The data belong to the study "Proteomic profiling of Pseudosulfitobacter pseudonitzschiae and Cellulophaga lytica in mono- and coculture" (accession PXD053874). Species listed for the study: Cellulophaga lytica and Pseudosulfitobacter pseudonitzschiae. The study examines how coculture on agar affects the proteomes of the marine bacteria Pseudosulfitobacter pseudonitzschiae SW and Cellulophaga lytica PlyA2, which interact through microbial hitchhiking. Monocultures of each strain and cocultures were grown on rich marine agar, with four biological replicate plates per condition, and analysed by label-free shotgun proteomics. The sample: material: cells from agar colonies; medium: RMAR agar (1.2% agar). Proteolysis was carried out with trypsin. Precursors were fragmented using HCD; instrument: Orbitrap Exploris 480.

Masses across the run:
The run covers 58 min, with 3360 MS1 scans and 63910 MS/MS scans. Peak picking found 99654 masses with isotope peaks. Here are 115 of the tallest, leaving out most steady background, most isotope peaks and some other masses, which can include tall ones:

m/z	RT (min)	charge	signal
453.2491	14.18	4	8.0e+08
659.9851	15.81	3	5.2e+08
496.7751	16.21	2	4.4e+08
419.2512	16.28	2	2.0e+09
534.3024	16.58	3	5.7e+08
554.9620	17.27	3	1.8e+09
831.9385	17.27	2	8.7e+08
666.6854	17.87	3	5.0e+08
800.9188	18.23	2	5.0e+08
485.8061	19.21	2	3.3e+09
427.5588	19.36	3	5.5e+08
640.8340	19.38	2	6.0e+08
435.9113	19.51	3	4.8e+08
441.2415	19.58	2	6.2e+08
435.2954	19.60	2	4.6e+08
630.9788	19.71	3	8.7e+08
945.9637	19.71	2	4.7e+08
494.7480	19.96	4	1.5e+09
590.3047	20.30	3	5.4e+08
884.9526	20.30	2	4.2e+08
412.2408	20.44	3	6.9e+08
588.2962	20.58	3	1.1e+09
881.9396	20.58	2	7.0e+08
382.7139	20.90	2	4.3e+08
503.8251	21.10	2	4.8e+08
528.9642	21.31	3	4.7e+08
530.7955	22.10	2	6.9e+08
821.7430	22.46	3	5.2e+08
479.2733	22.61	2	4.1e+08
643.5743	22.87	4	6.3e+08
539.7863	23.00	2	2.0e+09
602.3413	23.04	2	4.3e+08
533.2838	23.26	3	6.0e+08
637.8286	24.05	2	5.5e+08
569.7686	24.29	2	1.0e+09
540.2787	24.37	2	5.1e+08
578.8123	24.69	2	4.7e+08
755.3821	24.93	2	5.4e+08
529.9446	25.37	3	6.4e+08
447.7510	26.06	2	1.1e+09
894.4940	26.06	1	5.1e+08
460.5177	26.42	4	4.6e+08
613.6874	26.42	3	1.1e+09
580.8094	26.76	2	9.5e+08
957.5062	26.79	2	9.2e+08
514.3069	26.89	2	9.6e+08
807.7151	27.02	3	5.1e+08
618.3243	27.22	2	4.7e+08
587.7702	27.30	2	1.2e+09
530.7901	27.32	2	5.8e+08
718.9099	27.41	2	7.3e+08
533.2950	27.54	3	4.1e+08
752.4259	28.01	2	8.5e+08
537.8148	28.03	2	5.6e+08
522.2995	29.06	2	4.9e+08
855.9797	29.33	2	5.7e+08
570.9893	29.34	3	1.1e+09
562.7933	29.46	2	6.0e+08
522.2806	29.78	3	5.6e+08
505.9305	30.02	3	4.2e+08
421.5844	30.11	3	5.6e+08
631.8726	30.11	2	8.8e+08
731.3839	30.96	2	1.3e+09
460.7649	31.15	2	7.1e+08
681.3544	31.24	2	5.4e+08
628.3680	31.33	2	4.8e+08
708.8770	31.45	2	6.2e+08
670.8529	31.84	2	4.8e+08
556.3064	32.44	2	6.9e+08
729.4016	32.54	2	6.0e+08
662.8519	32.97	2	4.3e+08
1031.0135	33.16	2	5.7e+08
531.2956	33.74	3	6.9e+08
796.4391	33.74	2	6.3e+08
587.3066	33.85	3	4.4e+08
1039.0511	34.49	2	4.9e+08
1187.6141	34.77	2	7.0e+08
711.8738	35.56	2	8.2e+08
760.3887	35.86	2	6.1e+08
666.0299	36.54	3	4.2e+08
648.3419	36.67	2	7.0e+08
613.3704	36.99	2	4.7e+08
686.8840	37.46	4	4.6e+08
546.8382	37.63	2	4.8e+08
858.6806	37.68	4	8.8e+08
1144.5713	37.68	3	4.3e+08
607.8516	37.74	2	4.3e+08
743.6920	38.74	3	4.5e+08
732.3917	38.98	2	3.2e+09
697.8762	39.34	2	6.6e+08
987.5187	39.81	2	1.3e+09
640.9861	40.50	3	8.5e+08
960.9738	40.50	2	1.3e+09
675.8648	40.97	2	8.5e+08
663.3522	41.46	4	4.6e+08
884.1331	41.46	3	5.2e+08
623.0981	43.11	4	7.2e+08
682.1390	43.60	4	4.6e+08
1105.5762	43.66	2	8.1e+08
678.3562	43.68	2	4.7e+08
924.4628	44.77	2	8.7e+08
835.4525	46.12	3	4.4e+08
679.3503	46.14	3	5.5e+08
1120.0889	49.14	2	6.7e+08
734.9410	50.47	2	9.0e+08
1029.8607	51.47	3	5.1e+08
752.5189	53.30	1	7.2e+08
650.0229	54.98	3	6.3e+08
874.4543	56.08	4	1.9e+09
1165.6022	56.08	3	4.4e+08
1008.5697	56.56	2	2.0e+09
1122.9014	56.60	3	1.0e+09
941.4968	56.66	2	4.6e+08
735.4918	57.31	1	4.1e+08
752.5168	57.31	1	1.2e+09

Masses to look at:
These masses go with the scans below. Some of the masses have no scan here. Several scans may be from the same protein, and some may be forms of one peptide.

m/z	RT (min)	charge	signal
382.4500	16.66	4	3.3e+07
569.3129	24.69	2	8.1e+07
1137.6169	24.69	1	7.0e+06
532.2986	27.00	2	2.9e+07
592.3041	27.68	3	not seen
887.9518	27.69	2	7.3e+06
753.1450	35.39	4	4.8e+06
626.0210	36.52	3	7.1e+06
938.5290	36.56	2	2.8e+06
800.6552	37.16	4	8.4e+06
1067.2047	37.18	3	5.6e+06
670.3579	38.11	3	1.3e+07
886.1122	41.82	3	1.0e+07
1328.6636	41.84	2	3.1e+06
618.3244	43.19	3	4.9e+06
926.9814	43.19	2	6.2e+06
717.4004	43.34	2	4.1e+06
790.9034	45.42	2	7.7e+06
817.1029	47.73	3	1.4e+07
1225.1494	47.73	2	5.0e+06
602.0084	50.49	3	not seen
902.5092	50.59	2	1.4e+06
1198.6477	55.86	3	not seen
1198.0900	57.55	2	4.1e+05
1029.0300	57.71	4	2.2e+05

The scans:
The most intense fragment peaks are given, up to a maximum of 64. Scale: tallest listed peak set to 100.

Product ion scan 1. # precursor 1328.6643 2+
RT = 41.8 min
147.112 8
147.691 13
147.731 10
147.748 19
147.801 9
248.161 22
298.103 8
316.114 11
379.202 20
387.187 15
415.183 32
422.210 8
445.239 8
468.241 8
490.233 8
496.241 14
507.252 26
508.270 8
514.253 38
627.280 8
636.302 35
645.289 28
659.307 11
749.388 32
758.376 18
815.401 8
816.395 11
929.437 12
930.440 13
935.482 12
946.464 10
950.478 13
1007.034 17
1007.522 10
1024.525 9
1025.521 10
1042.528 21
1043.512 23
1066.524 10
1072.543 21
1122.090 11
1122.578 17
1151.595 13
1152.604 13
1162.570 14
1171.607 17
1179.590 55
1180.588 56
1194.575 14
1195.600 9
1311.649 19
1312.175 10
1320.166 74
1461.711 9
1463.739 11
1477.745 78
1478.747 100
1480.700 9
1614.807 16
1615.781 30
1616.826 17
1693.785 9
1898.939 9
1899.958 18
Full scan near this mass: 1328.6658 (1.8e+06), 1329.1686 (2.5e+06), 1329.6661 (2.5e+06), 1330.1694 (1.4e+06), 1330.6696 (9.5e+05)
Putative IDs:
* EADVVMLGNLHPSVQMSVIEQMTK - firm
From: PfkB domain protein (Celly_1249, F0RGP8)
Explained peaks: 1478.747 y13 M+1, 1477.745 y13, 1320.166 precursor-NH3 2+, 1180.588 b11 M+1, 1179.590 b11, 514.253 b5, 636.302 y5, 415.183 b4, 749.388 y6, 645.289 b6, 507.252 y4, 248.161 y2, 1042.528 b10, 379.202 y3, 758.376 b7, 1899.958 y17 M+1, 1614.807 y14, 387.187 a4, 496.241 b5-H2O, 1162.570 b11-NH3, 1194.575 y10, 1152.604 a11 M+1, 930.440 b9 M+1, 1151.595 a11, 929.437 b9, 935.482 y8, 316.114 b3, 1025.521 b10-H2O M+1, 1066.524 y9, 1024.525 b10-H2O, 1898.939 y17, 147.112 y1, 298.103 b3-H2O, 490.233 y4-NH3, 627.280 b6-H2O, 815.401 b8

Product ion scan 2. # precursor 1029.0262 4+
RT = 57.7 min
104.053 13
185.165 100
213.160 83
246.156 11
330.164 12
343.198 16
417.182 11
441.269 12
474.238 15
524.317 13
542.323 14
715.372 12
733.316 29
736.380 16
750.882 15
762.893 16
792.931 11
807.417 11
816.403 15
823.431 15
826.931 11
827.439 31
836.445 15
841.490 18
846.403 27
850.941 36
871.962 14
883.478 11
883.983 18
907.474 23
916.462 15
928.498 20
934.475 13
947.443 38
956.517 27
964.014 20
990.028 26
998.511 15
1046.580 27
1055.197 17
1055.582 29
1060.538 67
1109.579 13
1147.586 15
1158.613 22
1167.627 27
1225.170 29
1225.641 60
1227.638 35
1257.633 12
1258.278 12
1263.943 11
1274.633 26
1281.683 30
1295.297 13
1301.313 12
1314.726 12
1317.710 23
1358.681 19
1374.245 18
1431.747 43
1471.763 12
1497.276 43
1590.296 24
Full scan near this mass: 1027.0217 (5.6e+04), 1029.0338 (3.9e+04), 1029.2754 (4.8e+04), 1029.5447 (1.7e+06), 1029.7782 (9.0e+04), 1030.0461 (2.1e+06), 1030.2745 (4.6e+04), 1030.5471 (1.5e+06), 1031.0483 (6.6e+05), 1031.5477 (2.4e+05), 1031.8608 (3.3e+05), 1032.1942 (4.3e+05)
Putative IDs:
* IVLDTMNFWMDNALDELLNVIKHIDVITINDEEAR - firm
From: PfkB domain protein (Celly_1249, F0RGP8)
Explained peaks: 185.165 a2, 213.160 b2, 1060.538 y9, 1497.276 y26 2+, 1431.747 y25 2+, 947.443 y8, 1281.683 y22 2+, 1225.170 y21 2+, 733.316 y6, 1046.580 y18 2+, 1167.627 y20 2+, 846.403 y7, 990.028 y17 2+, 1274.633 y11, 1590.296 y27 2+, 1158.613 y20-H2O 2+, 883.983 y15 2+ M+1, 1374.245 y24 2+, 762.893 y13 2+, 1147.586 y29 3+, 916.462 b8-H2O, 998.511 y26 3+, 542.323 b5, 104.053 M immonium, 1109.579 y28 3+, 524.317 b5-H2O, 934.475 b8, 441.269 b4, 883.478 y15 2+, 826.931 y14 2+, 246.156 y2

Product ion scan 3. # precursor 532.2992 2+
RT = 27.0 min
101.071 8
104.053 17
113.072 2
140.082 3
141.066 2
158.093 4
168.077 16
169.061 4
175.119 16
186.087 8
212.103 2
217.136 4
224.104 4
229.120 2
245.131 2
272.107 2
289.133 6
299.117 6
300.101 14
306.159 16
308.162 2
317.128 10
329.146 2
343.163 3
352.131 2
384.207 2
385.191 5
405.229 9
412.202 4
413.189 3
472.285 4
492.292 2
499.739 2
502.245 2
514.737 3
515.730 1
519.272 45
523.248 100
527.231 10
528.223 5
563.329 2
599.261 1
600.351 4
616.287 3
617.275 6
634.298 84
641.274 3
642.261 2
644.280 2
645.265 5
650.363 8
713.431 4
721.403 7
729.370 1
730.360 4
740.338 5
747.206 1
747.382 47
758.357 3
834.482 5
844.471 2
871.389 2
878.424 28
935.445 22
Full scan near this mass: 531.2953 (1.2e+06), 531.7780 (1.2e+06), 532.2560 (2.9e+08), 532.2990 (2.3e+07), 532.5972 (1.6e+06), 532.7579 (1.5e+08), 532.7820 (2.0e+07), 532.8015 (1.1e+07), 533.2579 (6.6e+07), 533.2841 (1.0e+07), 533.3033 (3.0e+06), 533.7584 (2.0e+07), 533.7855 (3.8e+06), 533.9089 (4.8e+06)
Putative IDs:
* QTLASAVAFR - good
From: Heat shock protein 70 (Celly_2124, F0REX0)
Explained peaks: 175.119 y1, 101.071 a1, 650.363 y6, 721.403 y7, 834.482 y8, 158.093 y1-NH3, 212.103 b2-H2O, 563.329 y5, 492.292 y4
Likely also present: QGMLDNVMR (2+, m/z 532.26): 186.087 b2, 306.159 y2, 317.128 b3, 405.229 y3, 519.272 y4, 634.298 y5, 747.382 y6, 878.424 y7, 935.445 y8

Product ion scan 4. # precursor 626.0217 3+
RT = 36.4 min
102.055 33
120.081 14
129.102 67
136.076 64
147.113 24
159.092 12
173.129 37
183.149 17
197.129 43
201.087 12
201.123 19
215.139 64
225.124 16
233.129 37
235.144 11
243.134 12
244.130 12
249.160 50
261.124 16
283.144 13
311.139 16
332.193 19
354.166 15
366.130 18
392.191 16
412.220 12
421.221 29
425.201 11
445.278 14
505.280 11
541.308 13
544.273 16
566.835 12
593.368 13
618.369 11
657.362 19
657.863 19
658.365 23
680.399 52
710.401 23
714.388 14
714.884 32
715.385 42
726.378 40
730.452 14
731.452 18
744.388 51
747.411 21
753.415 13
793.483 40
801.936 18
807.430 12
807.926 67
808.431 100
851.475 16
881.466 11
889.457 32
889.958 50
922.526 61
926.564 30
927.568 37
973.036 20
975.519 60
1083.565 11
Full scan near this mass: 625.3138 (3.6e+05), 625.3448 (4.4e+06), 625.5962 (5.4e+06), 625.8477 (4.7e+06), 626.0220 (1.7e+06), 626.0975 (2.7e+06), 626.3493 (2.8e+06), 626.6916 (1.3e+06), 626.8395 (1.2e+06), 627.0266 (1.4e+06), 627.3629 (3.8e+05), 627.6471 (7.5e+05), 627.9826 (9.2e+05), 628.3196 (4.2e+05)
Putative IDs:
* SINKDVSPIELSAYVLK - firm
From: Heat shock protein 70 (Celly_2124, F0REX0)
Explained peaks: 129.102 y1-H2O, 136.076 Y immonium, 922.526 y8, 680.399 y6, 744.388 b7, 793.483 y7, 726.378 b7-H2O, 173.129 a2, 102.055 E immonium, 421.221 b8 2+, 147.113 y1, 332.193 y6-NH3 2+, 201.123 b2, 657.362 b6, 593.368 y5, 412.220 b8-H2O 2+, 566.835 y10 2+, 1083.565 b10

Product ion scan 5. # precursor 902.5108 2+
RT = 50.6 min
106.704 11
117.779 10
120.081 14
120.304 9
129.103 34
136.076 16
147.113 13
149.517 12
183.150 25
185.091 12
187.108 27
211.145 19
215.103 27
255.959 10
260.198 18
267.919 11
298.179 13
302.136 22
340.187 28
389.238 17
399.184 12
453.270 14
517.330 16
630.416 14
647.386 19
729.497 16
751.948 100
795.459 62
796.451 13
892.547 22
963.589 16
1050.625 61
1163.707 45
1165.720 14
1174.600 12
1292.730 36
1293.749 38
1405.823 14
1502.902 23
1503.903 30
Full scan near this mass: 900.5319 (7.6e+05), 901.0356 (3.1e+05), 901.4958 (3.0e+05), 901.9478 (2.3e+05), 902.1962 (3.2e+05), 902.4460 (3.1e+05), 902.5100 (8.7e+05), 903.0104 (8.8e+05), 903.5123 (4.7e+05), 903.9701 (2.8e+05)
Putative IDs:
* DVSPIELSAYVLKELK - firm
From: Heat shock protein 70 (Celly_2124, F0REX0)
Explained peaks: 751.948 y13 2+, 795.459 y14 2+, 1050.625 y9, 1163.707 y10, 1292.730 y11, 129.103 y1-H2O, 1503.903 y13 M+1, 340.187 internal PIE, 215.103 b2, 187.108 a2, 183.150 internal PI-CO, 1502.902 y13, 302.136 b3, 892.547 y7, 211.145 internal PI, 260.198 y2, 389.238 y3, 963.589 y8, 136.076 Y immonium, 517.330 y4, 729.497 y6, 1405.823 y12, 453.270 internal PIEL, 630.416 y5, 147.113 y1, 399.184 b4, 1174.600 b11, 185.091 internal SP

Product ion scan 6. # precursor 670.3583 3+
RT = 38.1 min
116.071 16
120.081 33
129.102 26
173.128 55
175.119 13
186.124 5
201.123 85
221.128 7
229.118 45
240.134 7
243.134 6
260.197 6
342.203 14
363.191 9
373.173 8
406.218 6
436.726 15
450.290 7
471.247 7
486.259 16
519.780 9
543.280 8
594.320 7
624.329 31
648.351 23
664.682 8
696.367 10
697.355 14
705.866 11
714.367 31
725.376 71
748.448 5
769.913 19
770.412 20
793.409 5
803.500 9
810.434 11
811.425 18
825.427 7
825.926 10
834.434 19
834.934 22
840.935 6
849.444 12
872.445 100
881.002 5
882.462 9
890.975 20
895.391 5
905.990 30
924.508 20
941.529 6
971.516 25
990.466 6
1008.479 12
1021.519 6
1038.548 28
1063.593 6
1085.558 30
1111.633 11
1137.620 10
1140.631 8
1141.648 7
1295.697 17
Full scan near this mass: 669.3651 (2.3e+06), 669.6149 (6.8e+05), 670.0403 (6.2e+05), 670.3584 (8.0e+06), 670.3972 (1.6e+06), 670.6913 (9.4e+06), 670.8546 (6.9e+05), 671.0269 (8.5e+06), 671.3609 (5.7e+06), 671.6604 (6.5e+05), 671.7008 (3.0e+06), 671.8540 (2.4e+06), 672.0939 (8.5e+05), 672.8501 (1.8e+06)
Putative IDs:
* DLLEKDPLNVFTC[+71.0371]FKR - good
From: Heat shock protein 70 (Celly_2124, F0REX0)
Explained peaks: 872.445 y6, 201.123 a2, 725.376 y5, 229.118 b2, 120.081 F immonium, 714.367 b6, 624.329 y4, 1085.558 y8, 1038.548 b9, 971.516 y7, 648.351 y10 2+, 834.934 y13 2+ M+1, 890.975 y14 2+, 770.412 y12 2+ M+1, 924.508 b8, 769.913 y12 2+, 834.434 y13 2+, 811.425 b7, 1295.697 y10, 486.259 y7 2+, 436.726 y6 2+, 697.355 y11-NH3 2+, 342.203 b3, 175.119 y1, 705.866 y11 2+, 825.926 y13-NH3 2+, 1137.620 b10, 363.191 y5 2+, 882.462 y14-NH3 2+, 519.780 b9 2+, 543.280 y8 2+, 373.173 internal EKD, 664.682 precursor-NH3 3+, 471.247 b4, 594.320 y14 3+, 825.427 y13-H2O 2+, 243.134 internal LE, 406.218 b7 2+, 1021.519 b9-NH3, 793.409 b7-H2O

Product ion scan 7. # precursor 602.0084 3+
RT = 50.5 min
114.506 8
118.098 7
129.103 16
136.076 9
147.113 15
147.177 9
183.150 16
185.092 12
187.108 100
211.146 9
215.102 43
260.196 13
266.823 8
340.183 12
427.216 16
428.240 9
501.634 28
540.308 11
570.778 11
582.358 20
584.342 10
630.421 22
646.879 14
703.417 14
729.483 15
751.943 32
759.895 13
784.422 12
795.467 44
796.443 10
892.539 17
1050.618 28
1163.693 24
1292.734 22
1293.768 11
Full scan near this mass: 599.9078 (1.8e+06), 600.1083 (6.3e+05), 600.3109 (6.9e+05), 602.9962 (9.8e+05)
The same neutral mass as scan 5, at another charge and at about the same time. Recurring here: scan 5's y5, y6, y7, y9, y10, y11, y13 2+ and y14 2+.
Putative IDs:
* DVSPIELSAYVLKELK - firm
From: Heat shock protein 70 (Celly_2124, F0REX0)
Explained peaks: 187.108 a2, 795.467 y14 2+, 215.102 b2, 751.943 y13 2+, 501.634 y13 3+, 1050.618 y9, 1163.693 y10, 630.421 y5, 1292.734 y11, 582.358 y10 2+, 892.539 y7, 129.103 y1-H2O, 427.216 internal SPIE, 147.113 y1, 729.483 y6, 703.417 y12 2+, 646.879 y11 2+, 260.196 y2, 185.092 internal SP, 340.183 internal PIE, 136.076 Y immonium

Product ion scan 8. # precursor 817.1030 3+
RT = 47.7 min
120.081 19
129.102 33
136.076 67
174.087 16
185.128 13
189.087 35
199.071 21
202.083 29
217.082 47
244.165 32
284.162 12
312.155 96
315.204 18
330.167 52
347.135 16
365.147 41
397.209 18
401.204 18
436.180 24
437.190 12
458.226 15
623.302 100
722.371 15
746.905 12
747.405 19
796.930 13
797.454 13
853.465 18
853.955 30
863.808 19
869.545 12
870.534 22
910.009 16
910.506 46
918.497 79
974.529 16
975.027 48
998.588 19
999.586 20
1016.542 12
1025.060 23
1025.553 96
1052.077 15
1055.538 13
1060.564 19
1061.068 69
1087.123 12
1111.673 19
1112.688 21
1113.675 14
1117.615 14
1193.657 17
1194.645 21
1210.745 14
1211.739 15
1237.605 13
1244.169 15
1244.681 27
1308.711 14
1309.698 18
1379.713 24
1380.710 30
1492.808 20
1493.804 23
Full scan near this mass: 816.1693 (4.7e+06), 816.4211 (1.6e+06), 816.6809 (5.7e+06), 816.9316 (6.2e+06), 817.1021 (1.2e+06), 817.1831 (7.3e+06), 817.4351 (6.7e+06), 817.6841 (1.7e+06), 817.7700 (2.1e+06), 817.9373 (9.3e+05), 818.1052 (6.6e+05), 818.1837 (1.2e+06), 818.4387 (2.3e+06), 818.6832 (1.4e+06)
Putative IDs:
* DTLATELNVLADFKPVVPESYK - firm
From: PfkB domain protein (Celly_1249, F0RGP8)
Explained peaks: 623.302 y5, 312.155 y5 2+, 918.497 y8, 136.076 Y immonium, 330.167 b3, 217.082 b2, 189.087 a2, 129.102 y1-H2O, 1380.710 y12 M+1, 1379.713 y12, 1025.060 y18 2+, 1493.804 y13 M+1, 199.071 b2-H2O, 1492.808 y13, 1060.564 y19 2+, 120.081 F immonium, 747.405 y13 2+ M+1, 401.204 b4, 397.209 y3, 853.465 y15 2+, 1193.657 y10, 974.529 y17 2+, 910.009 y16 2+, 722.371 y6, 458.226 internal TELN, 185.128 internal LA, 746.905 y13 2+, 1016.542 y18-NH3 2+
Likely also present: NSYALQTPMSPHAAAEIDGVVIEVDKIVAPK (4+, m/z 816.68): 202.083 b2, 244.165 y2, 315.204 y3, 365.147 b3, 436.180 b4, 869.545 y8, 998.588 y9, 1111.673 y10, 1210.745 y11

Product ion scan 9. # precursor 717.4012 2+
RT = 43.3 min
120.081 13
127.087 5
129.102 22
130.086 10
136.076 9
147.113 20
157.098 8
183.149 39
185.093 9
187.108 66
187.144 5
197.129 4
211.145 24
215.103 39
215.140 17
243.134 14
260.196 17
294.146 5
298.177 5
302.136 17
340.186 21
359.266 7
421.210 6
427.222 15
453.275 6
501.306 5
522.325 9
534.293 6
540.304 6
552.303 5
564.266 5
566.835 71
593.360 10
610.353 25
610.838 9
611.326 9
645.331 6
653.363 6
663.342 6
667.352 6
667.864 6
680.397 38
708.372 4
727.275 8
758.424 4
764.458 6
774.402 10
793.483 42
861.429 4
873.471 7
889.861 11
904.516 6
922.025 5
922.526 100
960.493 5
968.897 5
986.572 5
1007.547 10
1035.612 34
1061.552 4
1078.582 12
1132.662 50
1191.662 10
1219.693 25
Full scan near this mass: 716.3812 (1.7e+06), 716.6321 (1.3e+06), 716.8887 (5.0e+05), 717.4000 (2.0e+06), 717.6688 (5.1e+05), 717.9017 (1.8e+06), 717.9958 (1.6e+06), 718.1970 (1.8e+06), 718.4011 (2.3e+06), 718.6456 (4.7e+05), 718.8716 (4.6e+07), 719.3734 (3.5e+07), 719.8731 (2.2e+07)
Against scan 7, this peptide measures about 370.22 Da lighter. Shared peaks include that scan's b2, y1 and y2. Shifted by that mass: that scan's y6 to 359.266 (y3 here), y7 to 522.325 (y4 here), y9 to 680.397 (y6 here), y10 to 793.483 (y7 here), y11 to 922.526 (y8 here).
Putative IDs:
* DVSPIELSAYVLK - firm
From: Heat shock protein 70 (Celly_2124, F0REX0)
Explained peaks: 922.526 y8, 566.835 y10 2+, 187.108 a2, 1132.662 y10, 793.483 y7, 215.103 b2, 183.149 internal PI-CO, 680.397 y6, 1035.612 y9, 610.353 y11 2+, 1219.693 y11, 211.145 internal PI, 129.102 y1-H2O, 340.186 internal PIE, 147.113 y1, 302.136 b3, 260.196 y2, 215.140 internal IE-CO, 427.222 internal SPIE, 243.134 internal IE, 593.360 y5, 130.086 y1-NH3, 185.093 internal SP, 136.076 Y immonium, 522.325 y4, 157.098 internal SP-CO, 359.266 y3, 453.275 internal PIEL, 904.516 y8-H2O, 421.210 internal SAYV, 540.304 internal PIELS, 298.177 internal SPI

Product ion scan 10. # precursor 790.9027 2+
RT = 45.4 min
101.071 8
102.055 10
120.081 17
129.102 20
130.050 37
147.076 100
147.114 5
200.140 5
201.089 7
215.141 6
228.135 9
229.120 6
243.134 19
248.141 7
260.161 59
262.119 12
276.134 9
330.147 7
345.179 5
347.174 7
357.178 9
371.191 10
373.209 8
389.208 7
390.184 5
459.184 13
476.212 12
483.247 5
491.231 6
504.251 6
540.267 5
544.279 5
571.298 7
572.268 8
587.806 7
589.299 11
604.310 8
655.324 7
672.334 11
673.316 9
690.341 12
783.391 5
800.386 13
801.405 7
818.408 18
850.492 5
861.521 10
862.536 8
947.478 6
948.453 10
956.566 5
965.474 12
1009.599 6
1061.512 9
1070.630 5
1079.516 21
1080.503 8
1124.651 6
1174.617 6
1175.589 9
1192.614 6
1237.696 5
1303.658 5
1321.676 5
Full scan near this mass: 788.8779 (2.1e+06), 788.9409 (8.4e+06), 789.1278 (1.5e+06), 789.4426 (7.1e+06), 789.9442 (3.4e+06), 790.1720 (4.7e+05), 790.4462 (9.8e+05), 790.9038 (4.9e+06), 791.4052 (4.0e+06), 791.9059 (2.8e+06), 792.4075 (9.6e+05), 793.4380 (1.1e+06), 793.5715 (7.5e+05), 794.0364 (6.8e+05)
Putative IDs:
* QFAELTQFNIELQ - firm
From: PfkB domain protein (Celly_1249, F0RGP8)
Explained peaks: 147.076 y1, 260.161 y2, 130.050 y1-NH3, 1079.516 b9, 243.134 y2-NH3, 818.408 b7, 120.081 F immonium, 459.184 b4-NH3, 800.386 b7-H2O, 476.212 b4, 965.474 b8, 262.119 internal FN, 690.341 b6, 589.299 b5, 672.334 b6-H2O, 948.453 b8-NH3, 102.055 E immonium, 371.191 y3-H2O, 357.178 internal NIE, 673.316 b6-NH3, 1061.512 b9-H2O, 276.134 b2, 1175.589 b10-NH3, 228.135 internal NI, 572.268 b5-NH3, 101.071 a1, 330.147 b3-NH3, 201.089 internal AE, 389.208 y3, 248.141 a2, 347.174 b3, 215.141 internal LT, 1192.614 b10, 200.140 internal NI-CO

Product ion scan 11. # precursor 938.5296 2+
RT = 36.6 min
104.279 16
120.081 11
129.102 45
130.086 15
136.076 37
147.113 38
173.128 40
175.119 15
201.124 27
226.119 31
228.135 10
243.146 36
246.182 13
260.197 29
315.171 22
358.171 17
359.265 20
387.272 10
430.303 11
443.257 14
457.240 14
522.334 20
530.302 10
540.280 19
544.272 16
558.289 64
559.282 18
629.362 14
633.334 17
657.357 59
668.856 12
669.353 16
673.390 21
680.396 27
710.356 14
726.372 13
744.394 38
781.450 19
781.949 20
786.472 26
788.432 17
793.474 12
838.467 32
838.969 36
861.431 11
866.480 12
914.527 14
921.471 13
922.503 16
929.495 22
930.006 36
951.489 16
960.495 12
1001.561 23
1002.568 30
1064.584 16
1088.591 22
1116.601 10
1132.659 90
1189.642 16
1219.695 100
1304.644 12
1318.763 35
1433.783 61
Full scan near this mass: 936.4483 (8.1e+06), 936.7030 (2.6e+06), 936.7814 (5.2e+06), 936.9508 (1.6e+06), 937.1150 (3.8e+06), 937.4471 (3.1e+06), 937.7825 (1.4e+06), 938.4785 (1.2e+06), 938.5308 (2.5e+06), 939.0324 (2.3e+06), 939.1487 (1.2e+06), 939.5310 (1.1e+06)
The same neutral mass as scan 4, at another charge and at about the same time. Shared peaks include that scan's b2, b6, b7, y1, y6 and y7.
Putative IDs:
* SINKDVSPIELSAYVLK - firm
From: Heat shock protein 70 (Celly_2124, F0REX0)
Explained peaks: 1219.695 y11, 1132.659 y10, 558.289 b5, 1433.783 y13, 657.357 b6, 129.102 y1-H2O, 173.128 a2, 147.113 y1, 744.394 b7, 136.076 Y immonium, 930.006 precursor-NH3 2+, 243.146 internal NK, 838.969 y15 2+ M+1, 1318.763 y12, 838.467 y15 2+, 260.197 y2, 680.396 y6, 201.124 b2, 315.171 b3, 781.949 y14 2+ M+1, 359.265 y3, 522.334 y4, 540.280 b5-H2O, 781.450 y14 2+, 633.334 b12-H2O 2+, 358.171 internal NKD, 669.353 b13-NH3 2+, 130.086 y1-NH3, 629.362 a6, 457.240 internal NKDV, 443.257 b4, 726.372 b7-H2O, 668.856 b13-H2O 2+, 793.474 y7, 228.135 internal IN

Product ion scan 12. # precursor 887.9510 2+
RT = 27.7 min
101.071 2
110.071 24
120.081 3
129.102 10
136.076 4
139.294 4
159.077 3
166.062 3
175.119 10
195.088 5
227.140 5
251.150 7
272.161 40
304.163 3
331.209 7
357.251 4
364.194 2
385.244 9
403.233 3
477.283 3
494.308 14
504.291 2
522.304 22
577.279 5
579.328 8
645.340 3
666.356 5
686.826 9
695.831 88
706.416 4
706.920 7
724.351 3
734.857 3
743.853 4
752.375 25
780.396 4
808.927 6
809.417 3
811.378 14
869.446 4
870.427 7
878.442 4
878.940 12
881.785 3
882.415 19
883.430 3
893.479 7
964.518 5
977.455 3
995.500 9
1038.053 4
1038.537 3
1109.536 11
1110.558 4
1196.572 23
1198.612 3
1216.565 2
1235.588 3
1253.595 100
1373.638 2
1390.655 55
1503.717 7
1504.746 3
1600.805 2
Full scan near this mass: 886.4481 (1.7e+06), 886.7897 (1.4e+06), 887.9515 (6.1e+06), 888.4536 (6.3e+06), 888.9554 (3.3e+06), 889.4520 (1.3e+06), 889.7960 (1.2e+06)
Putative IDs:
* SAIIHGSNLASFC[+71.0371]VER - good
From: PfkB domain protein (Celly_1249, F0RGP8)
Explained peaks: 1253.595 y11, 695.831 y12 2+, 1390.655 y12, 272.161 b3, 752.375 y13 2+, 110.071 H immonium, 1196.572 y10, 522.304 b5, 882.415 y7, 494.308 a5, 811.378 y6, 878.940 precursor-H2O 2+, 1109.536 y9, 175.119 y1, 995.500 y8, 385.244 b4, 686.826 b13 2+, 579.328 b6, 893.479 b9, 1503.717 y13, 251.150 internal IH, 808.927 y14 2+, 964.518 b10, 577.279 y4, 666.356 b7, 195.088 internal HG, 780.396 b8, 357.251 a4, 743.853 y13-NH3 2+, 120.081 F immonium, 724.351 y5, 1198.612 b12, 1235.588 y11-H2O, 304.163 y2, 403.233 y3, 159.077 b2, 504.291 b5-H2O, 1373.638 y12-NH3, 1600.805 b15

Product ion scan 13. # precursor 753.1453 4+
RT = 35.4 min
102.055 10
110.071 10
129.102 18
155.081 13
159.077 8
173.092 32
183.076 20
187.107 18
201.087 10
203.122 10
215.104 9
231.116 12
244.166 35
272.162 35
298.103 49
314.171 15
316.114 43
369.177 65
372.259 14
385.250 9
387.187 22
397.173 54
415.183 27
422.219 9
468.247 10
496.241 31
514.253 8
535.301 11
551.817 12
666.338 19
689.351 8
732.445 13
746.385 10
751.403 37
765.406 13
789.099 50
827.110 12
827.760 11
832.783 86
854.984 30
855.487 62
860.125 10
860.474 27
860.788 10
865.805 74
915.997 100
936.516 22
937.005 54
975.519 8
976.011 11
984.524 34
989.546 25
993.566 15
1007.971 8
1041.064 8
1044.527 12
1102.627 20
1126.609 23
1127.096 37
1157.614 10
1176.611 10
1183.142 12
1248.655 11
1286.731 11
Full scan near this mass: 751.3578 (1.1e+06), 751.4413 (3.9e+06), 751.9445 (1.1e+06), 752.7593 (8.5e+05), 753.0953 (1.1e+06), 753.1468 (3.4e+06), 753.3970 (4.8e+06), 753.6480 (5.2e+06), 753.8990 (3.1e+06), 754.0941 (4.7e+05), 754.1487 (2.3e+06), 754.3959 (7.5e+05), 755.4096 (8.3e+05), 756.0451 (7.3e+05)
Against scan 1, the neutral mass is about 353.24 Da heavier. Recurring here: that scan's b3, b4 and b5. Moved by the same mass: that scan's y3 to 732.445 (y6 here), y5 to 989.546 (y8 here), y6 to 1102.627 (y9 here).
Putative IDs:
* EADVVMLGNLHPSVQMSVIEQMTKKPK - firm
From: PfkB domain protein (Celly_1249, F0RGP8)
Explained peaks: 915.997 y16 2+, 832.783 y22 3+, 865.805 y23 3+, 397.173 b4-H2O, 789.099 y21 3+, 298.103 b3-H2O, 316.114 b3, 751.403 y20 3+, 244.166 y2, 984.524 y17 2+, 173.092 a2, 496.241 b5-H2O, 415.183 b4, 989.546 y8, 1126.609 y20 2+, 387.187 a4, 183.076 b2-H2O, 1102.627 y9, 129.102 y1-H2O, 187.107 internal SV, 314.171 internal DVV, 372.259 y3, 732.445 y6, 765.406 y13-H2O 2+, 551.817 y9 2+, 1183.142 y21 2+, 231.116 internal VM, 976.011 y17-NH3 2+, 1248.655 y22 2+, 203.122 internal VM-CO, 201.087 b2, 110.071 H immonium, 102.055 a1, 215.104 internal DV, 422.219 internal GNLH, 514.253 b5, 975.519 y17-H2O 2+, 1041.064 y18 2+

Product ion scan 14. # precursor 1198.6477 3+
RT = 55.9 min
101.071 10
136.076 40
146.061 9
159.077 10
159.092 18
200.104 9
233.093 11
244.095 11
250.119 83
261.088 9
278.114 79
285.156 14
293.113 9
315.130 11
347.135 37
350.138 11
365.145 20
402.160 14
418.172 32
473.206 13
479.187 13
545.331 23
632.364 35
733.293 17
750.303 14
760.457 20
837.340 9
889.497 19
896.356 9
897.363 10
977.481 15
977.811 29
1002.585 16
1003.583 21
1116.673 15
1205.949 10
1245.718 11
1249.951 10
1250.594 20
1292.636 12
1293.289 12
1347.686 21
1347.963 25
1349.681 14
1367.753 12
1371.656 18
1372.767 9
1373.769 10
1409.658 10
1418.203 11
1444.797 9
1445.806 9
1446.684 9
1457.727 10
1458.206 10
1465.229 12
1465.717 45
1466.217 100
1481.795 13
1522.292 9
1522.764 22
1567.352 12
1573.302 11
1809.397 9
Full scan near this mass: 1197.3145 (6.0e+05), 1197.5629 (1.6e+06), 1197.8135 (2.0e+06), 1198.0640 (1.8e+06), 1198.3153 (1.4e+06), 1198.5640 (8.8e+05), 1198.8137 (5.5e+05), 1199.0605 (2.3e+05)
Putative IDs:
* TVNFGIDLGTTNSLIAKYENGLLEVFKNPIGQK - tentative
From: Heat shock protein 70 (Celly_2124, F0REX0), if the peptide is right
Explained peaks: 136.076 Y immonium, 1481.795 y27 2+, 1367.753 y25 2+, 101.071 Q immonium

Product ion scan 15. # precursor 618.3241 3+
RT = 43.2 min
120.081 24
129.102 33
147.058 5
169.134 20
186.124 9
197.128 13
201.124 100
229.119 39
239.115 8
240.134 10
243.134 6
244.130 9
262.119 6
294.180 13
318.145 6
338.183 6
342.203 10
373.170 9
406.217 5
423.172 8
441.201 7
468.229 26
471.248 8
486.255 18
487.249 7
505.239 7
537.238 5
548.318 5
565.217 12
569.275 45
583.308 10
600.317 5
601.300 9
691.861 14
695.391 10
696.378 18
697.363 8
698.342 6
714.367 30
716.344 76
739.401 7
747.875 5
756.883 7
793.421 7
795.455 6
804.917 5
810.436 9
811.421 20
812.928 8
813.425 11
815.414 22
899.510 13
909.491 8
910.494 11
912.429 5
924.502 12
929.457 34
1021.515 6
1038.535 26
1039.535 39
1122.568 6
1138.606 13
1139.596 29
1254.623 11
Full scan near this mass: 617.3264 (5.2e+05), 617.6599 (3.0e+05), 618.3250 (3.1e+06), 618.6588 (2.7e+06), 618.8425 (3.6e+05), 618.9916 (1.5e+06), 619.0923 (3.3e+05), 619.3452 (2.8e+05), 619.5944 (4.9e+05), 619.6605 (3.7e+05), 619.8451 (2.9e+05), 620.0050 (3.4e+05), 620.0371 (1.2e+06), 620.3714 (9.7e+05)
Against scan 6, the neutral mass is about 156.10 Da lighter. Recurring here: scan 6's b2, b3, b4, b6, b7, b7 2+ and b8. Moved by the same mass: scan 6's y4 to 468.229 (y3 here), y5 to 569.275 (y4 here), y6 to 716.344 (y5 here), y7 to 815.414 (y6 here), y8 to 929.457 (y7 here).
Putative IDs:
* DLLEKDPLNVFTC[+71.0371]FK - good
From: Heat shock protein 70 (Celly_2124, F0REX0)
Explained peaks: 201.124 a2, 716.344 y5, 569.275 y4, 229.119 b2, 929.457 y7, 129.102 y1-H2O, 714.367 b6, 1139.596 y9, 468.229 y3, 120.081 F immonium, 815.414 y6, 811.421 b7, 486.255 internal LEKD, 691.861 y11 2+, 294.180 y2, 924.502 b8, 1254.623 y10, 813.425 y13 2+ M+1, 342.203 b3, 373.170 internal EKD, 244.130 internal KD, 812.928 y13 2+, 471.248 b4, 423.172 internal FTC[+71.0371], 1021.515 b9-NH3, 1122.568 y9-NH3, 243.134 internal LE, 406.217 b7 2+, 912.429 y7-NH3, 747.875 y12-NH3 2+

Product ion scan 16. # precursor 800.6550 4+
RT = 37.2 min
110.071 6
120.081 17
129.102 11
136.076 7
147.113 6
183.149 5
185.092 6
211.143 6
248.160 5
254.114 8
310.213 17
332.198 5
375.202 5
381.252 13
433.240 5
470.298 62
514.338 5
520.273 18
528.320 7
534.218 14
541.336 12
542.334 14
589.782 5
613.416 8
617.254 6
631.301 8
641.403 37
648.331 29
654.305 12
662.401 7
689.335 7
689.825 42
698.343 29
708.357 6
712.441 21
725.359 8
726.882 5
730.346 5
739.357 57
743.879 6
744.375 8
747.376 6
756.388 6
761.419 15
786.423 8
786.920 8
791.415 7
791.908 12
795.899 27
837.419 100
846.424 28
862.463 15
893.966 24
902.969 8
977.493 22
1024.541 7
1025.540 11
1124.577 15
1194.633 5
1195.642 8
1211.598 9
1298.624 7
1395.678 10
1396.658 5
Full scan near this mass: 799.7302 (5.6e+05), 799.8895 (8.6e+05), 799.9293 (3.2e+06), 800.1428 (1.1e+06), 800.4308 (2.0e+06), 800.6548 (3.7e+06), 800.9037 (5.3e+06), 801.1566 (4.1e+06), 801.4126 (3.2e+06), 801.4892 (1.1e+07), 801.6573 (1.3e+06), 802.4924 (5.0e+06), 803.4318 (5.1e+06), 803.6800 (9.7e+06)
Putative IDs:
* NFIHTGEELHEAVITIPSSFDTIQSNATK - firm
From: Heat shock protein 70 (Celly_2124, F0REX0)
Explained peaks: 837.419 b15-H2O 2+, 739.357 b13 2+, 689.825 b12 2+, 648.331 y6, 698.343 y13 2+, 846.424 b15 2+, 795.899 b14 2+, 893.966 b16-H2O 2+, 977.493 y9, 520.273 y5, 120.081 F immonium, 862.463 y8, 761.419 y7, 534.218 internal PSSFD, 654.305 b11 2+, 129.102 y1-H2O, 1395.678 y13, 1211.598 y11, 631.301 y6-NH3, 902.969 b16 2+, 689.335 y13-H2O 2+, 1298.624 y12, 110.071 H immonium, 185.092 internal PS, 211.143 internal IP, 147.113 y1, 248.160 y2, 375.202 b3, 589.782 b10 2+, 730.346 b13-H2O 2+, 433.240 y4, 183.149 internal IP-CO

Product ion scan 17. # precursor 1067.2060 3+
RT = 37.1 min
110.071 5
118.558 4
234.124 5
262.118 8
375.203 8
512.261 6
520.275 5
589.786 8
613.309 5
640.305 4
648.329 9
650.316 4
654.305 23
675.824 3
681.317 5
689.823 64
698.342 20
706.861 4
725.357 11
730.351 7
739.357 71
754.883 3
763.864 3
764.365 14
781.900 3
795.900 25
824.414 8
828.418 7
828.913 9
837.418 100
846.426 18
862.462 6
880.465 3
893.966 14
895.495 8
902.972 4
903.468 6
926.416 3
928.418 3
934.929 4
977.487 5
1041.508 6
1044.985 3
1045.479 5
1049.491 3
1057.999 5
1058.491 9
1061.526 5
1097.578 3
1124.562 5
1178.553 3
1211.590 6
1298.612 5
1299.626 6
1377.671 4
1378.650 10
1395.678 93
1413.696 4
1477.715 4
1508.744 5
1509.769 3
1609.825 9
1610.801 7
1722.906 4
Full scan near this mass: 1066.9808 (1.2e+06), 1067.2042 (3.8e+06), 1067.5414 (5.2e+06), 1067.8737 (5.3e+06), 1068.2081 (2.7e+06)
The same neutral mass as scan 16, in a different charge state and at about the same time. Shared peaks include scan 16's y5, y6, y8, y9, y11, y12, y13 and y13 2+.
Putative IDs:
* NFIHTGEELHEAVITIPSSFDTIQSNATK - firm
From: Heat shock protein 70 (Celly_2124, F0REX0)
Explained peaks: 837.418 b15-H2O 2+, 1395.678 y13, 739.357 b13 2+, 689.823 b12 2+, 795.900 b14 2+, 654.305 b11 2+, 698.342 y13 2+, 846.426 b15 2+, 893.966 b16-H2O 2+, 1378.650 b12, 648.329 y6, 1609.825 y15, 375.203 b3, 589.786 b10 2+, 262.118 b2, 730.351 b13-H2O 2+, 1211.590 y11, 1041.508 b9, 512.261 b4, 903.468 b16 2+ M+1, 1299.626 y12 M+1, 862.462 y8, 613.309 b5, 977.487 y9, 1298.612 y12, 110.071 H immonium, 234.124 a2, 520.275 y5, 1508.744 y14, 681.317 b12-NH3 2+, 1124.562 y10, 1061.526 precursor-NH3 3+, 902.972 b16 2+, 1722.906 y16, 1477.715 b13, 1377.671 y13-H2O, 1178.553 b10, 754.883 y14 2+, 928.418 b8

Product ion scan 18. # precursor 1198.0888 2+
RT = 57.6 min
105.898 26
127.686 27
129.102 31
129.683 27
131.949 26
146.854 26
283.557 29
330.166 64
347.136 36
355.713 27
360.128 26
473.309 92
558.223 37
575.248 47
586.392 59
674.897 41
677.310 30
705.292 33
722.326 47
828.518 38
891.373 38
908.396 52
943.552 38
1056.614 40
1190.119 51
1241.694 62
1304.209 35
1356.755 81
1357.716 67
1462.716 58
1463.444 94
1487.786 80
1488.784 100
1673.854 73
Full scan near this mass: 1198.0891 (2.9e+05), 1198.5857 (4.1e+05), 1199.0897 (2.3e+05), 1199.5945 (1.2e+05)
Putative IDs:
* LDTMNFWMDNALDELLNVIK - firm
From: PfkB domain protein (Celly_1249, F0RGP8)
Explained peaks: 1488.784 y13 M+1, 473.309 y4, 1487.786 y13, 1673.854 y14, 330.166 b3, 1241.694 y11, 586.392 y5, 908.396 b7, 722.326 b6, 575.248 b5, 943.552 y8, 828.518 y7, 891.373 b7-NH3, 558.223 b5-NH3, 347.136 internal TMN, 705.292 b6-NH3, 129.102 y1-H2O

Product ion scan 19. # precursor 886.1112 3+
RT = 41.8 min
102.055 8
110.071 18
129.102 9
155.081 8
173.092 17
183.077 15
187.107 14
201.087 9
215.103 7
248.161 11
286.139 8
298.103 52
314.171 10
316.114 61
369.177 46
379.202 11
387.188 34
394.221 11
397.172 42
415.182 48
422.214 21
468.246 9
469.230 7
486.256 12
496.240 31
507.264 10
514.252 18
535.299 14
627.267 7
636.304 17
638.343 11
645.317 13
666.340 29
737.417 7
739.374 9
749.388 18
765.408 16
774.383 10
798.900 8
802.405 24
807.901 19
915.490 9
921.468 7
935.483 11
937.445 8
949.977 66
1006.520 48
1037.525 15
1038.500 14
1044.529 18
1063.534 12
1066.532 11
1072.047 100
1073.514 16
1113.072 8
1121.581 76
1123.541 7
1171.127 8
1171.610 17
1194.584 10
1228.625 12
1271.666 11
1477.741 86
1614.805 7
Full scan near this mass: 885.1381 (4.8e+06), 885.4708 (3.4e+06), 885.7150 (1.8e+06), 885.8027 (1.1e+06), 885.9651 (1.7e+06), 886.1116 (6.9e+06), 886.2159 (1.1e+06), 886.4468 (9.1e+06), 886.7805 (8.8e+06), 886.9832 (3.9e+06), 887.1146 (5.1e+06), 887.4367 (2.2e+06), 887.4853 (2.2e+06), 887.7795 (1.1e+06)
Same neutral mass as scan 1, at another charge and at about the same time. Shared peaks include that scan's y4, y5, y6, y8, y9, y10, y13 and y14.
Putative IDs:
* EADVVMLGNLHPSVQMSVIEQMTK - firm
From: PfkB domain protein (Celly_1249, F0RGP8)
Explained peaks: 1072.047 y19 2+, 1477.741 y13, 1121.581 y20 2+, 949.977 y17 2+, 316.114 b3, 298.103 b3-H2O, 1006.520 y18 2+, 415.182 b4, 397.172 b4-H2O, 387.188 a4, 496.240 b5-H2O, 422.214 internal GNLH, 807.901 y14 2+, 749.388 y6, 110.071 H immonium, 514.252 b5, 636.304 y5, 173.092 a2, 183.077 b2-H2O, 187.107 internal SV, 1063.534 y19-NH3 2+, 486.256 a5, 1228.625 y22 2+, 935.483 y8, 248.161 y2, 1066.532 y9, 379.202 y3, 507.264 y4, 314.171 internal DVV, 1194.584 y10, 739.374 y13 2+, 468.246 y8 2+, 201.087 b2, 129.102 y1-H2O, 1113.072 y20-NH3 2+, 798.900 y14-H2O 2+, 102.055 a1, 215.103 internal DV, 921.468 y16 2+, 1614.805 y14
Likely also present: VGEGIVGRVVDTLGNPIDGKGPIAGETYEMPLER (4+, m/z 885.46): 286.139 b3, 774.383 y6, 937.445 y7, 1038.500 y8

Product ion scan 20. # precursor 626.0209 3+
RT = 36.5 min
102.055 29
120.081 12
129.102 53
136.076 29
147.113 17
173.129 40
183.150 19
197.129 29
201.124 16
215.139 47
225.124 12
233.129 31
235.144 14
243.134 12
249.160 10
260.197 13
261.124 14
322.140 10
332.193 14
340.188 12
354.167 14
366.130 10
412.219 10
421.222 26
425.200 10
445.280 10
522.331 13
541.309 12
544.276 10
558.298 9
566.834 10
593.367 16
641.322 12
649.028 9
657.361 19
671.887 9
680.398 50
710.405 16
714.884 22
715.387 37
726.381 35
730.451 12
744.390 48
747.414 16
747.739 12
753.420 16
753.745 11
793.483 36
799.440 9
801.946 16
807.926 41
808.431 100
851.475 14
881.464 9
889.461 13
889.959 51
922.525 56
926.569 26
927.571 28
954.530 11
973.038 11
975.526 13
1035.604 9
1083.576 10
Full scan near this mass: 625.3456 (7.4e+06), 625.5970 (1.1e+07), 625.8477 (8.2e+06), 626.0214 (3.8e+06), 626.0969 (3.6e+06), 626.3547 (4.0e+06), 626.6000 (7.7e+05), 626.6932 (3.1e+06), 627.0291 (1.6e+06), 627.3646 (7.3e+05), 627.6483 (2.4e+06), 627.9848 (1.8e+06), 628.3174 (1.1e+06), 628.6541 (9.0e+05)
Same precursor as scan 4 and at about the same time. Shared peaks include scan 4's b8 2+, b10, y1, y5, y6, y7, y8 and y10 2+.
Putative IDs:
* SINKDVSPIELSAYVLK - firm
From: Heat shock protein 70 (Celly_2124, F0REX0)
Explained peaks: 922.525 y8, 129.102 y1-H2O, 680.398 y6, 744.390 b7, 173.129 a2, 793.483 y7, 726.381 b7-H2O, 136.076 Y immonium, 102.055 E immonium, 421.222 b8 2+, 657.361 b6, 147.113 y1, 201.124 b2, 593.367 y5, 332.193 y6-NH3 2+, 260.197 y2, 522.331 y4, 340.188 internal PIE, 954.530 b9, 566.834 y10 2+, 1083.576 b10, 412.219 b8-H2O 2+, 322.140 internal SAY, 1035.604 y9, 558.298 b5

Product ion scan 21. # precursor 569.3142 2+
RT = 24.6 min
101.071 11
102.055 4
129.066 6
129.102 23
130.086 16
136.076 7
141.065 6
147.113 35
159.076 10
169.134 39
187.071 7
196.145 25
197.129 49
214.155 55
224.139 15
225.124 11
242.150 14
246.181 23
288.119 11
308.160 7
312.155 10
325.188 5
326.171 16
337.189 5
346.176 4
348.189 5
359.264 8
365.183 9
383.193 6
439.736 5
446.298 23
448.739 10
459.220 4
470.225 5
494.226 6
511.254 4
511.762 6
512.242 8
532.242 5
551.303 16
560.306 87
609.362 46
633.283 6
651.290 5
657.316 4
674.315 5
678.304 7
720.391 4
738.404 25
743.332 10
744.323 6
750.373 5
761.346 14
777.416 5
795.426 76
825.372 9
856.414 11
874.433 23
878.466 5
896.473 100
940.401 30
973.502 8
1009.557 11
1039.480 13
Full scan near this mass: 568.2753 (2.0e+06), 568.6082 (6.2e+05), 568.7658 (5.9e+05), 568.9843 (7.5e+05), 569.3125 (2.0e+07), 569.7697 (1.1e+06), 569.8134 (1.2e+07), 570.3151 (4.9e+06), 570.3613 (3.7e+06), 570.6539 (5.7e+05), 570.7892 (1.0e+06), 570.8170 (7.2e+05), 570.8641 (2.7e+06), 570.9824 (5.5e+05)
Putative IDs:
* QLTGEYSLVK - firm
From: PfkB domain protein (Celly_1249, F0RGP8)
Explained peaks: 896.473 y8, 560.306 precursor-H2O 2+, 795.426 y7, 214.155 a2, 609.362 y5, 147.113 y1, 738.404 y6, 129.102 y1-H2O, 246.181 y2, 446.298 y4, 874.433 b8-H2O, 326.171 b3-NH3, 130.086 y1-NH3, 224.139 b2-H2O, 761.346 b7-H2O, 242.150 b2, 1009.557 y9, 225.124 b2-NH3, 288.119 internal TGE, 101.071 a1, 448.739 y8 2+, 159.076 internal TG, 973.502 b9-H2O, 359.264 y3, 136.076 Y immonium, 187.071 internal GE, 141.065 internal TG-H2O, 383.193 b4-NH3, 878.466 y8-H2O, 439.736 y8-H2O 2+, 674.315 b6-H2O, 325.188 b3-H2O, 777.416 y7-H2O, 720.391 y6-H2O, 511.254 b5-H2O, 102.055 E immonium

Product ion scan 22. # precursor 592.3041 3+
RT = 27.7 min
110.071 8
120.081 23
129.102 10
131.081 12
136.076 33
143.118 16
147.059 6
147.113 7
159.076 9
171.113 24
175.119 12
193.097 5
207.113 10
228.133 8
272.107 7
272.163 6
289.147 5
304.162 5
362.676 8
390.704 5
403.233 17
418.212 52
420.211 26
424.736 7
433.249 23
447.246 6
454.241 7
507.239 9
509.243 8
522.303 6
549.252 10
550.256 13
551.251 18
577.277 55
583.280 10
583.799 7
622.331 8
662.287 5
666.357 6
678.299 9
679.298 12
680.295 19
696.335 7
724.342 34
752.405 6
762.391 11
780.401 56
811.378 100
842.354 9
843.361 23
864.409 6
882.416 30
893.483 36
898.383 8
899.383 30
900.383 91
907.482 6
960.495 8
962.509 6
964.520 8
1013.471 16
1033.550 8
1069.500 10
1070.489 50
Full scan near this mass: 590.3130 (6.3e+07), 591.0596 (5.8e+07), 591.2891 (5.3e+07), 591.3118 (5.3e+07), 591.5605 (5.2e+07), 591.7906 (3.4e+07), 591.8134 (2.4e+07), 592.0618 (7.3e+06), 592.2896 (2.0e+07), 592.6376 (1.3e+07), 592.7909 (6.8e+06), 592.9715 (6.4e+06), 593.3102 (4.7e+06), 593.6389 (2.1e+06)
The same neutral mass as scan 12, at another charge and at about the same time. Recurring here: scan 12's b10, y1, y2, y3, y4, y5, y6 and y7.
Putative IDs:
* SAIIHGSNLASFC[+71.0371]VER - good
From: PfkB domain protein (Celly_1249, F0RGP8)
Explained peaks: 811.378 y6, 780.401 b8, 577.277 y4, 893.483 b9, 724.342 y5, 882.416 y7, 120.081 F immonium, 403.233 y3, 131.081 a2, 175.119 y1, 762.391 b8-H2O, 159.076 b2, 964.520 b10, 362.676 y5 2+, 110.071 H immonium, 228.133 internal NL, 1033.550 b11-H2O, 447.246 b9 2+, 864.409 y7-H2O, 272.163 b3, 522.303 b5, 752.405 a8, 666.357 b7, 304.162 y2, 390.704 b8 2+

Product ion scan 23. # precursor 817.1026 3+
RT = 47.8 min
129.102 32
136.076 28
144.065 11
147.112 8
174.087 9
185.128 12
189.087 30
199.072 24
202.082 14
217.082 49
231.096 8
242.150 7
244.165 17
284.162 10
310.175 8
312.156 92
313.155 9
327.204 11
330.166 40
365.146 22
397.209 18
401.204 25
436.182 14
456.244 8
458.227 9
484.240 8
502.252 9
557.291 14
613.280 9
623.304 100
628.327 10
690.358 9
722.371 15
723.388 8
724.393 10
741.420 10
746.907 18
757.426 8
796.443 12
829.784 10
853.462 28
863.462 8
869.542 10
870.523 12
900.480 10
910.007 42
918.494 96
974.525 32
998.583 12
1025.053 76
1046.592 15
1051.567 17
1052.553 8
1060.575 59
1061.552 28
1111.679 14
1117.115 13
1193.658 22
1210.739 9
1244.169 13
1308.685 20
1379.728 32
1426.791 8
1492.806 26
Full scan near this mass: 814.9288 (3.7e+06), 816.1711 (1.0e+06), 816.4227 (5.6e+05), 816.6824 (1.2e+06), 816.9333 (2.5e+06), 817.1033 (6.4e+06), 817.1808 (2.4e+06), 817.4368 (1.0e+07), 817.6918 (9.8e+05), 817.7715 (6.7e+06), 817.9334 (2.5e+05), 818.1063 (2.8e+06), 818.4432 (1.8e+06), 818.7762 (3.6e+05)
Same precursor as scan 8 and at about the same time. The peaks in common include scan 8's y12, y13, y13 2+, y15 2+, y16 2+, y17 2+, y18 2+ and y19 2+.
Putative IDs:
* DTLATELNVLADFKPVVPESYK - firm
From: PfkB domain protein (Celly_1249, F0RGP8)
Explained peaks: 623.304 y5, 918.494 y8, 312.156 y5 2+, 1025.053 y18 2+, 1060.575 y19 2+, 217.082 b2, 910.007 y16 2+, 330.166 b3, 129.102 y1-H2O, 1379.728 y12, 974.525 y17 2+, 189.087 a2, 136.076 Y immonium, 1061.552 b20-H2O 2+, 853.462 y15 2+, 1492.806 y13, 401.204 b4, 199.072 b2-H2O, 1193.658 y10, 1308.685 y11, 746.907 y13 2+, 397.209 y3, 1051.567 y19-H2O 2+, 1046.592 y9, 722.371 y6, 1117.115 y20 2+, 796.443 y14 2+, 185.128 internal LA, 327.204 internal LNV, 900.480 y8-H2O, 458.227 internal TELN, 690.358 y12 2+, 613.280 b6-H2O, 502.252 b5, 147.112 y1, 456.244 internal ELNV, 310.175 y2, 231.096 internal TE, 1052.553 b10-H2O, 484.240 b5-H2O
Likely also present: NSYALQTPMSPHAAAEIDGVVIEVDKIVAPK (4+, m/z 816.68): 202.082 b2, 244.165 y2, 365.146 b3, 436.182 b4, 869.542 y8, 998.583 y9, 1111.679 y10, 1210.739 y11

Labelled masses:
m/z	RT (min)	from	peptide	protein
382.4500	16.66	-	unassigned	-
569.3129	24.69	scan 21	QLTGEYSLVK	PfkB domain protein (F0RGP8)
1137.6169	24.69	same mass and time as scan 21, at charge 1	QLTGEYSLVK	PfkB domain protein (F0RGP8)
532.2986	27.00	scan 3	QTLASAVAFR	Heat shock protein 70 (F0REX0)
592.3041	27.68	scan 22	SAIIHGSNLASFC[+71.0371]VER	PfkB domain protein (F0RGP8)
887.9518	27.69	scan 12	SAIIHGSNLASFC[+71.0371]VER	PfkB domain protein (F0RGP8)
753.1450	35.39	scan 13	EADVVMLGNLHPSVQMSVIEQMTKKPK	PfkB domain protein (F0RGP8)
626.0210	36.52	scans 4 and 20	SINKDVSPIELSAYVLK	Heat shock protein 70 (F0REX0)
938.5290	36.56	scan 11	SINKDVSPIELSAYVLK	Heat shock protein 70 (F0REX0)
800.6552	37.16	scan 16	NFIHTGEELHEAVITIPSSFDTIQSNATK	Heat shock protein 70 (F0REX0)
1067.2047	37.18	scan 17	NFIHTGEELHEAVITIPSSFDTIQSNATK	Heat shock protein 70 (F0REX0)
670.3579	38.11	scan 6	DLLEKDPLNVFTC[+71.0371]FKR	Heat shock protein 70 (F0REX0)
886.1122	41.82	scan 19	EADVVMLGNLHPSVQMSVIEQMTK	PfkB domain protein (F0RGP8)
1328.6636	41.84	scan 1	EADVVMLGNLHPSVQMSVIEQMTK	PfkB domain protein (F0RGP8)
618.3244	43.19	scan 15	DLLEKDPLNVFTC[+71.0371]FK	Heat shock protein 70 (F0REX0)
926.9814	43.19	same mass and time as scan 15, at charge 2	DLLEKDPLNVFTC[+71.0371]FK	Heat shock protein 70 (F0REX0)
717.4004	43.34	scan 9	DVSPIELSAYVLK	Heat shock protein 70 (F0REX0)
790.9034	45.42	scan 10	QFAELTQFNIELQ	PfkB domain protein (F0RGP8)
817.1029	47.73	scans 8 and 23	DTLATELNVLADFKPVVPESYK	PfkB domain protein (F0RGP8)
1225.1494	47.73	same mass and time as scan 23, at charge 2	DTLATELNVLADFKPVVPESYK	PfkB domain protein (F0RGP8)
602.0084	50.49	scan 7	DVSPIELSAYVLKELK	Heat shock protein 70 (F0REX0)
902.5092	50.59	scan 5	DVSPIELSAYVLKELK	Heat shock protein 70 (F0REX0)
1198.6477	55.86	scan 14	TVNFGIDLGTTNSLIAKYENGLLEVFKNPIGQK (only a guess)	Heat shock protein 70 (F0REX0), if the peptide is right
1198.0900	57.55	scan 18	LDTMNFWMDNALDELLNVIK	PfkB domain protein (F0RGP8)
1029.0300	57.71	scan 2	IVLDTMNFWMDNALDELLNVIKHIDVITINDEEAR	PfkB domain protein (F0RGP8)

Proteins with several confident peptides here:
- Scans 1, 2, 8, 10, 12, 13, 18, 19, 21, 22 and 23: 8 peptides of PfkB domain protein (Celly_1249, F0RGP8). These scans cover residues 95-143, 145-189, 261-276 and 296-308 of its 308 residues.
- Scans 3, 4, 5, 6, 7, 9, 11, 15, 16, 17 and 20: 7 peptides of Heat shock protein 70 (Celly_2124, F0REX0). These scans cover residues 36-45, 57-72 and 84-132 of its 831 residues. Scan 14 may belong here too.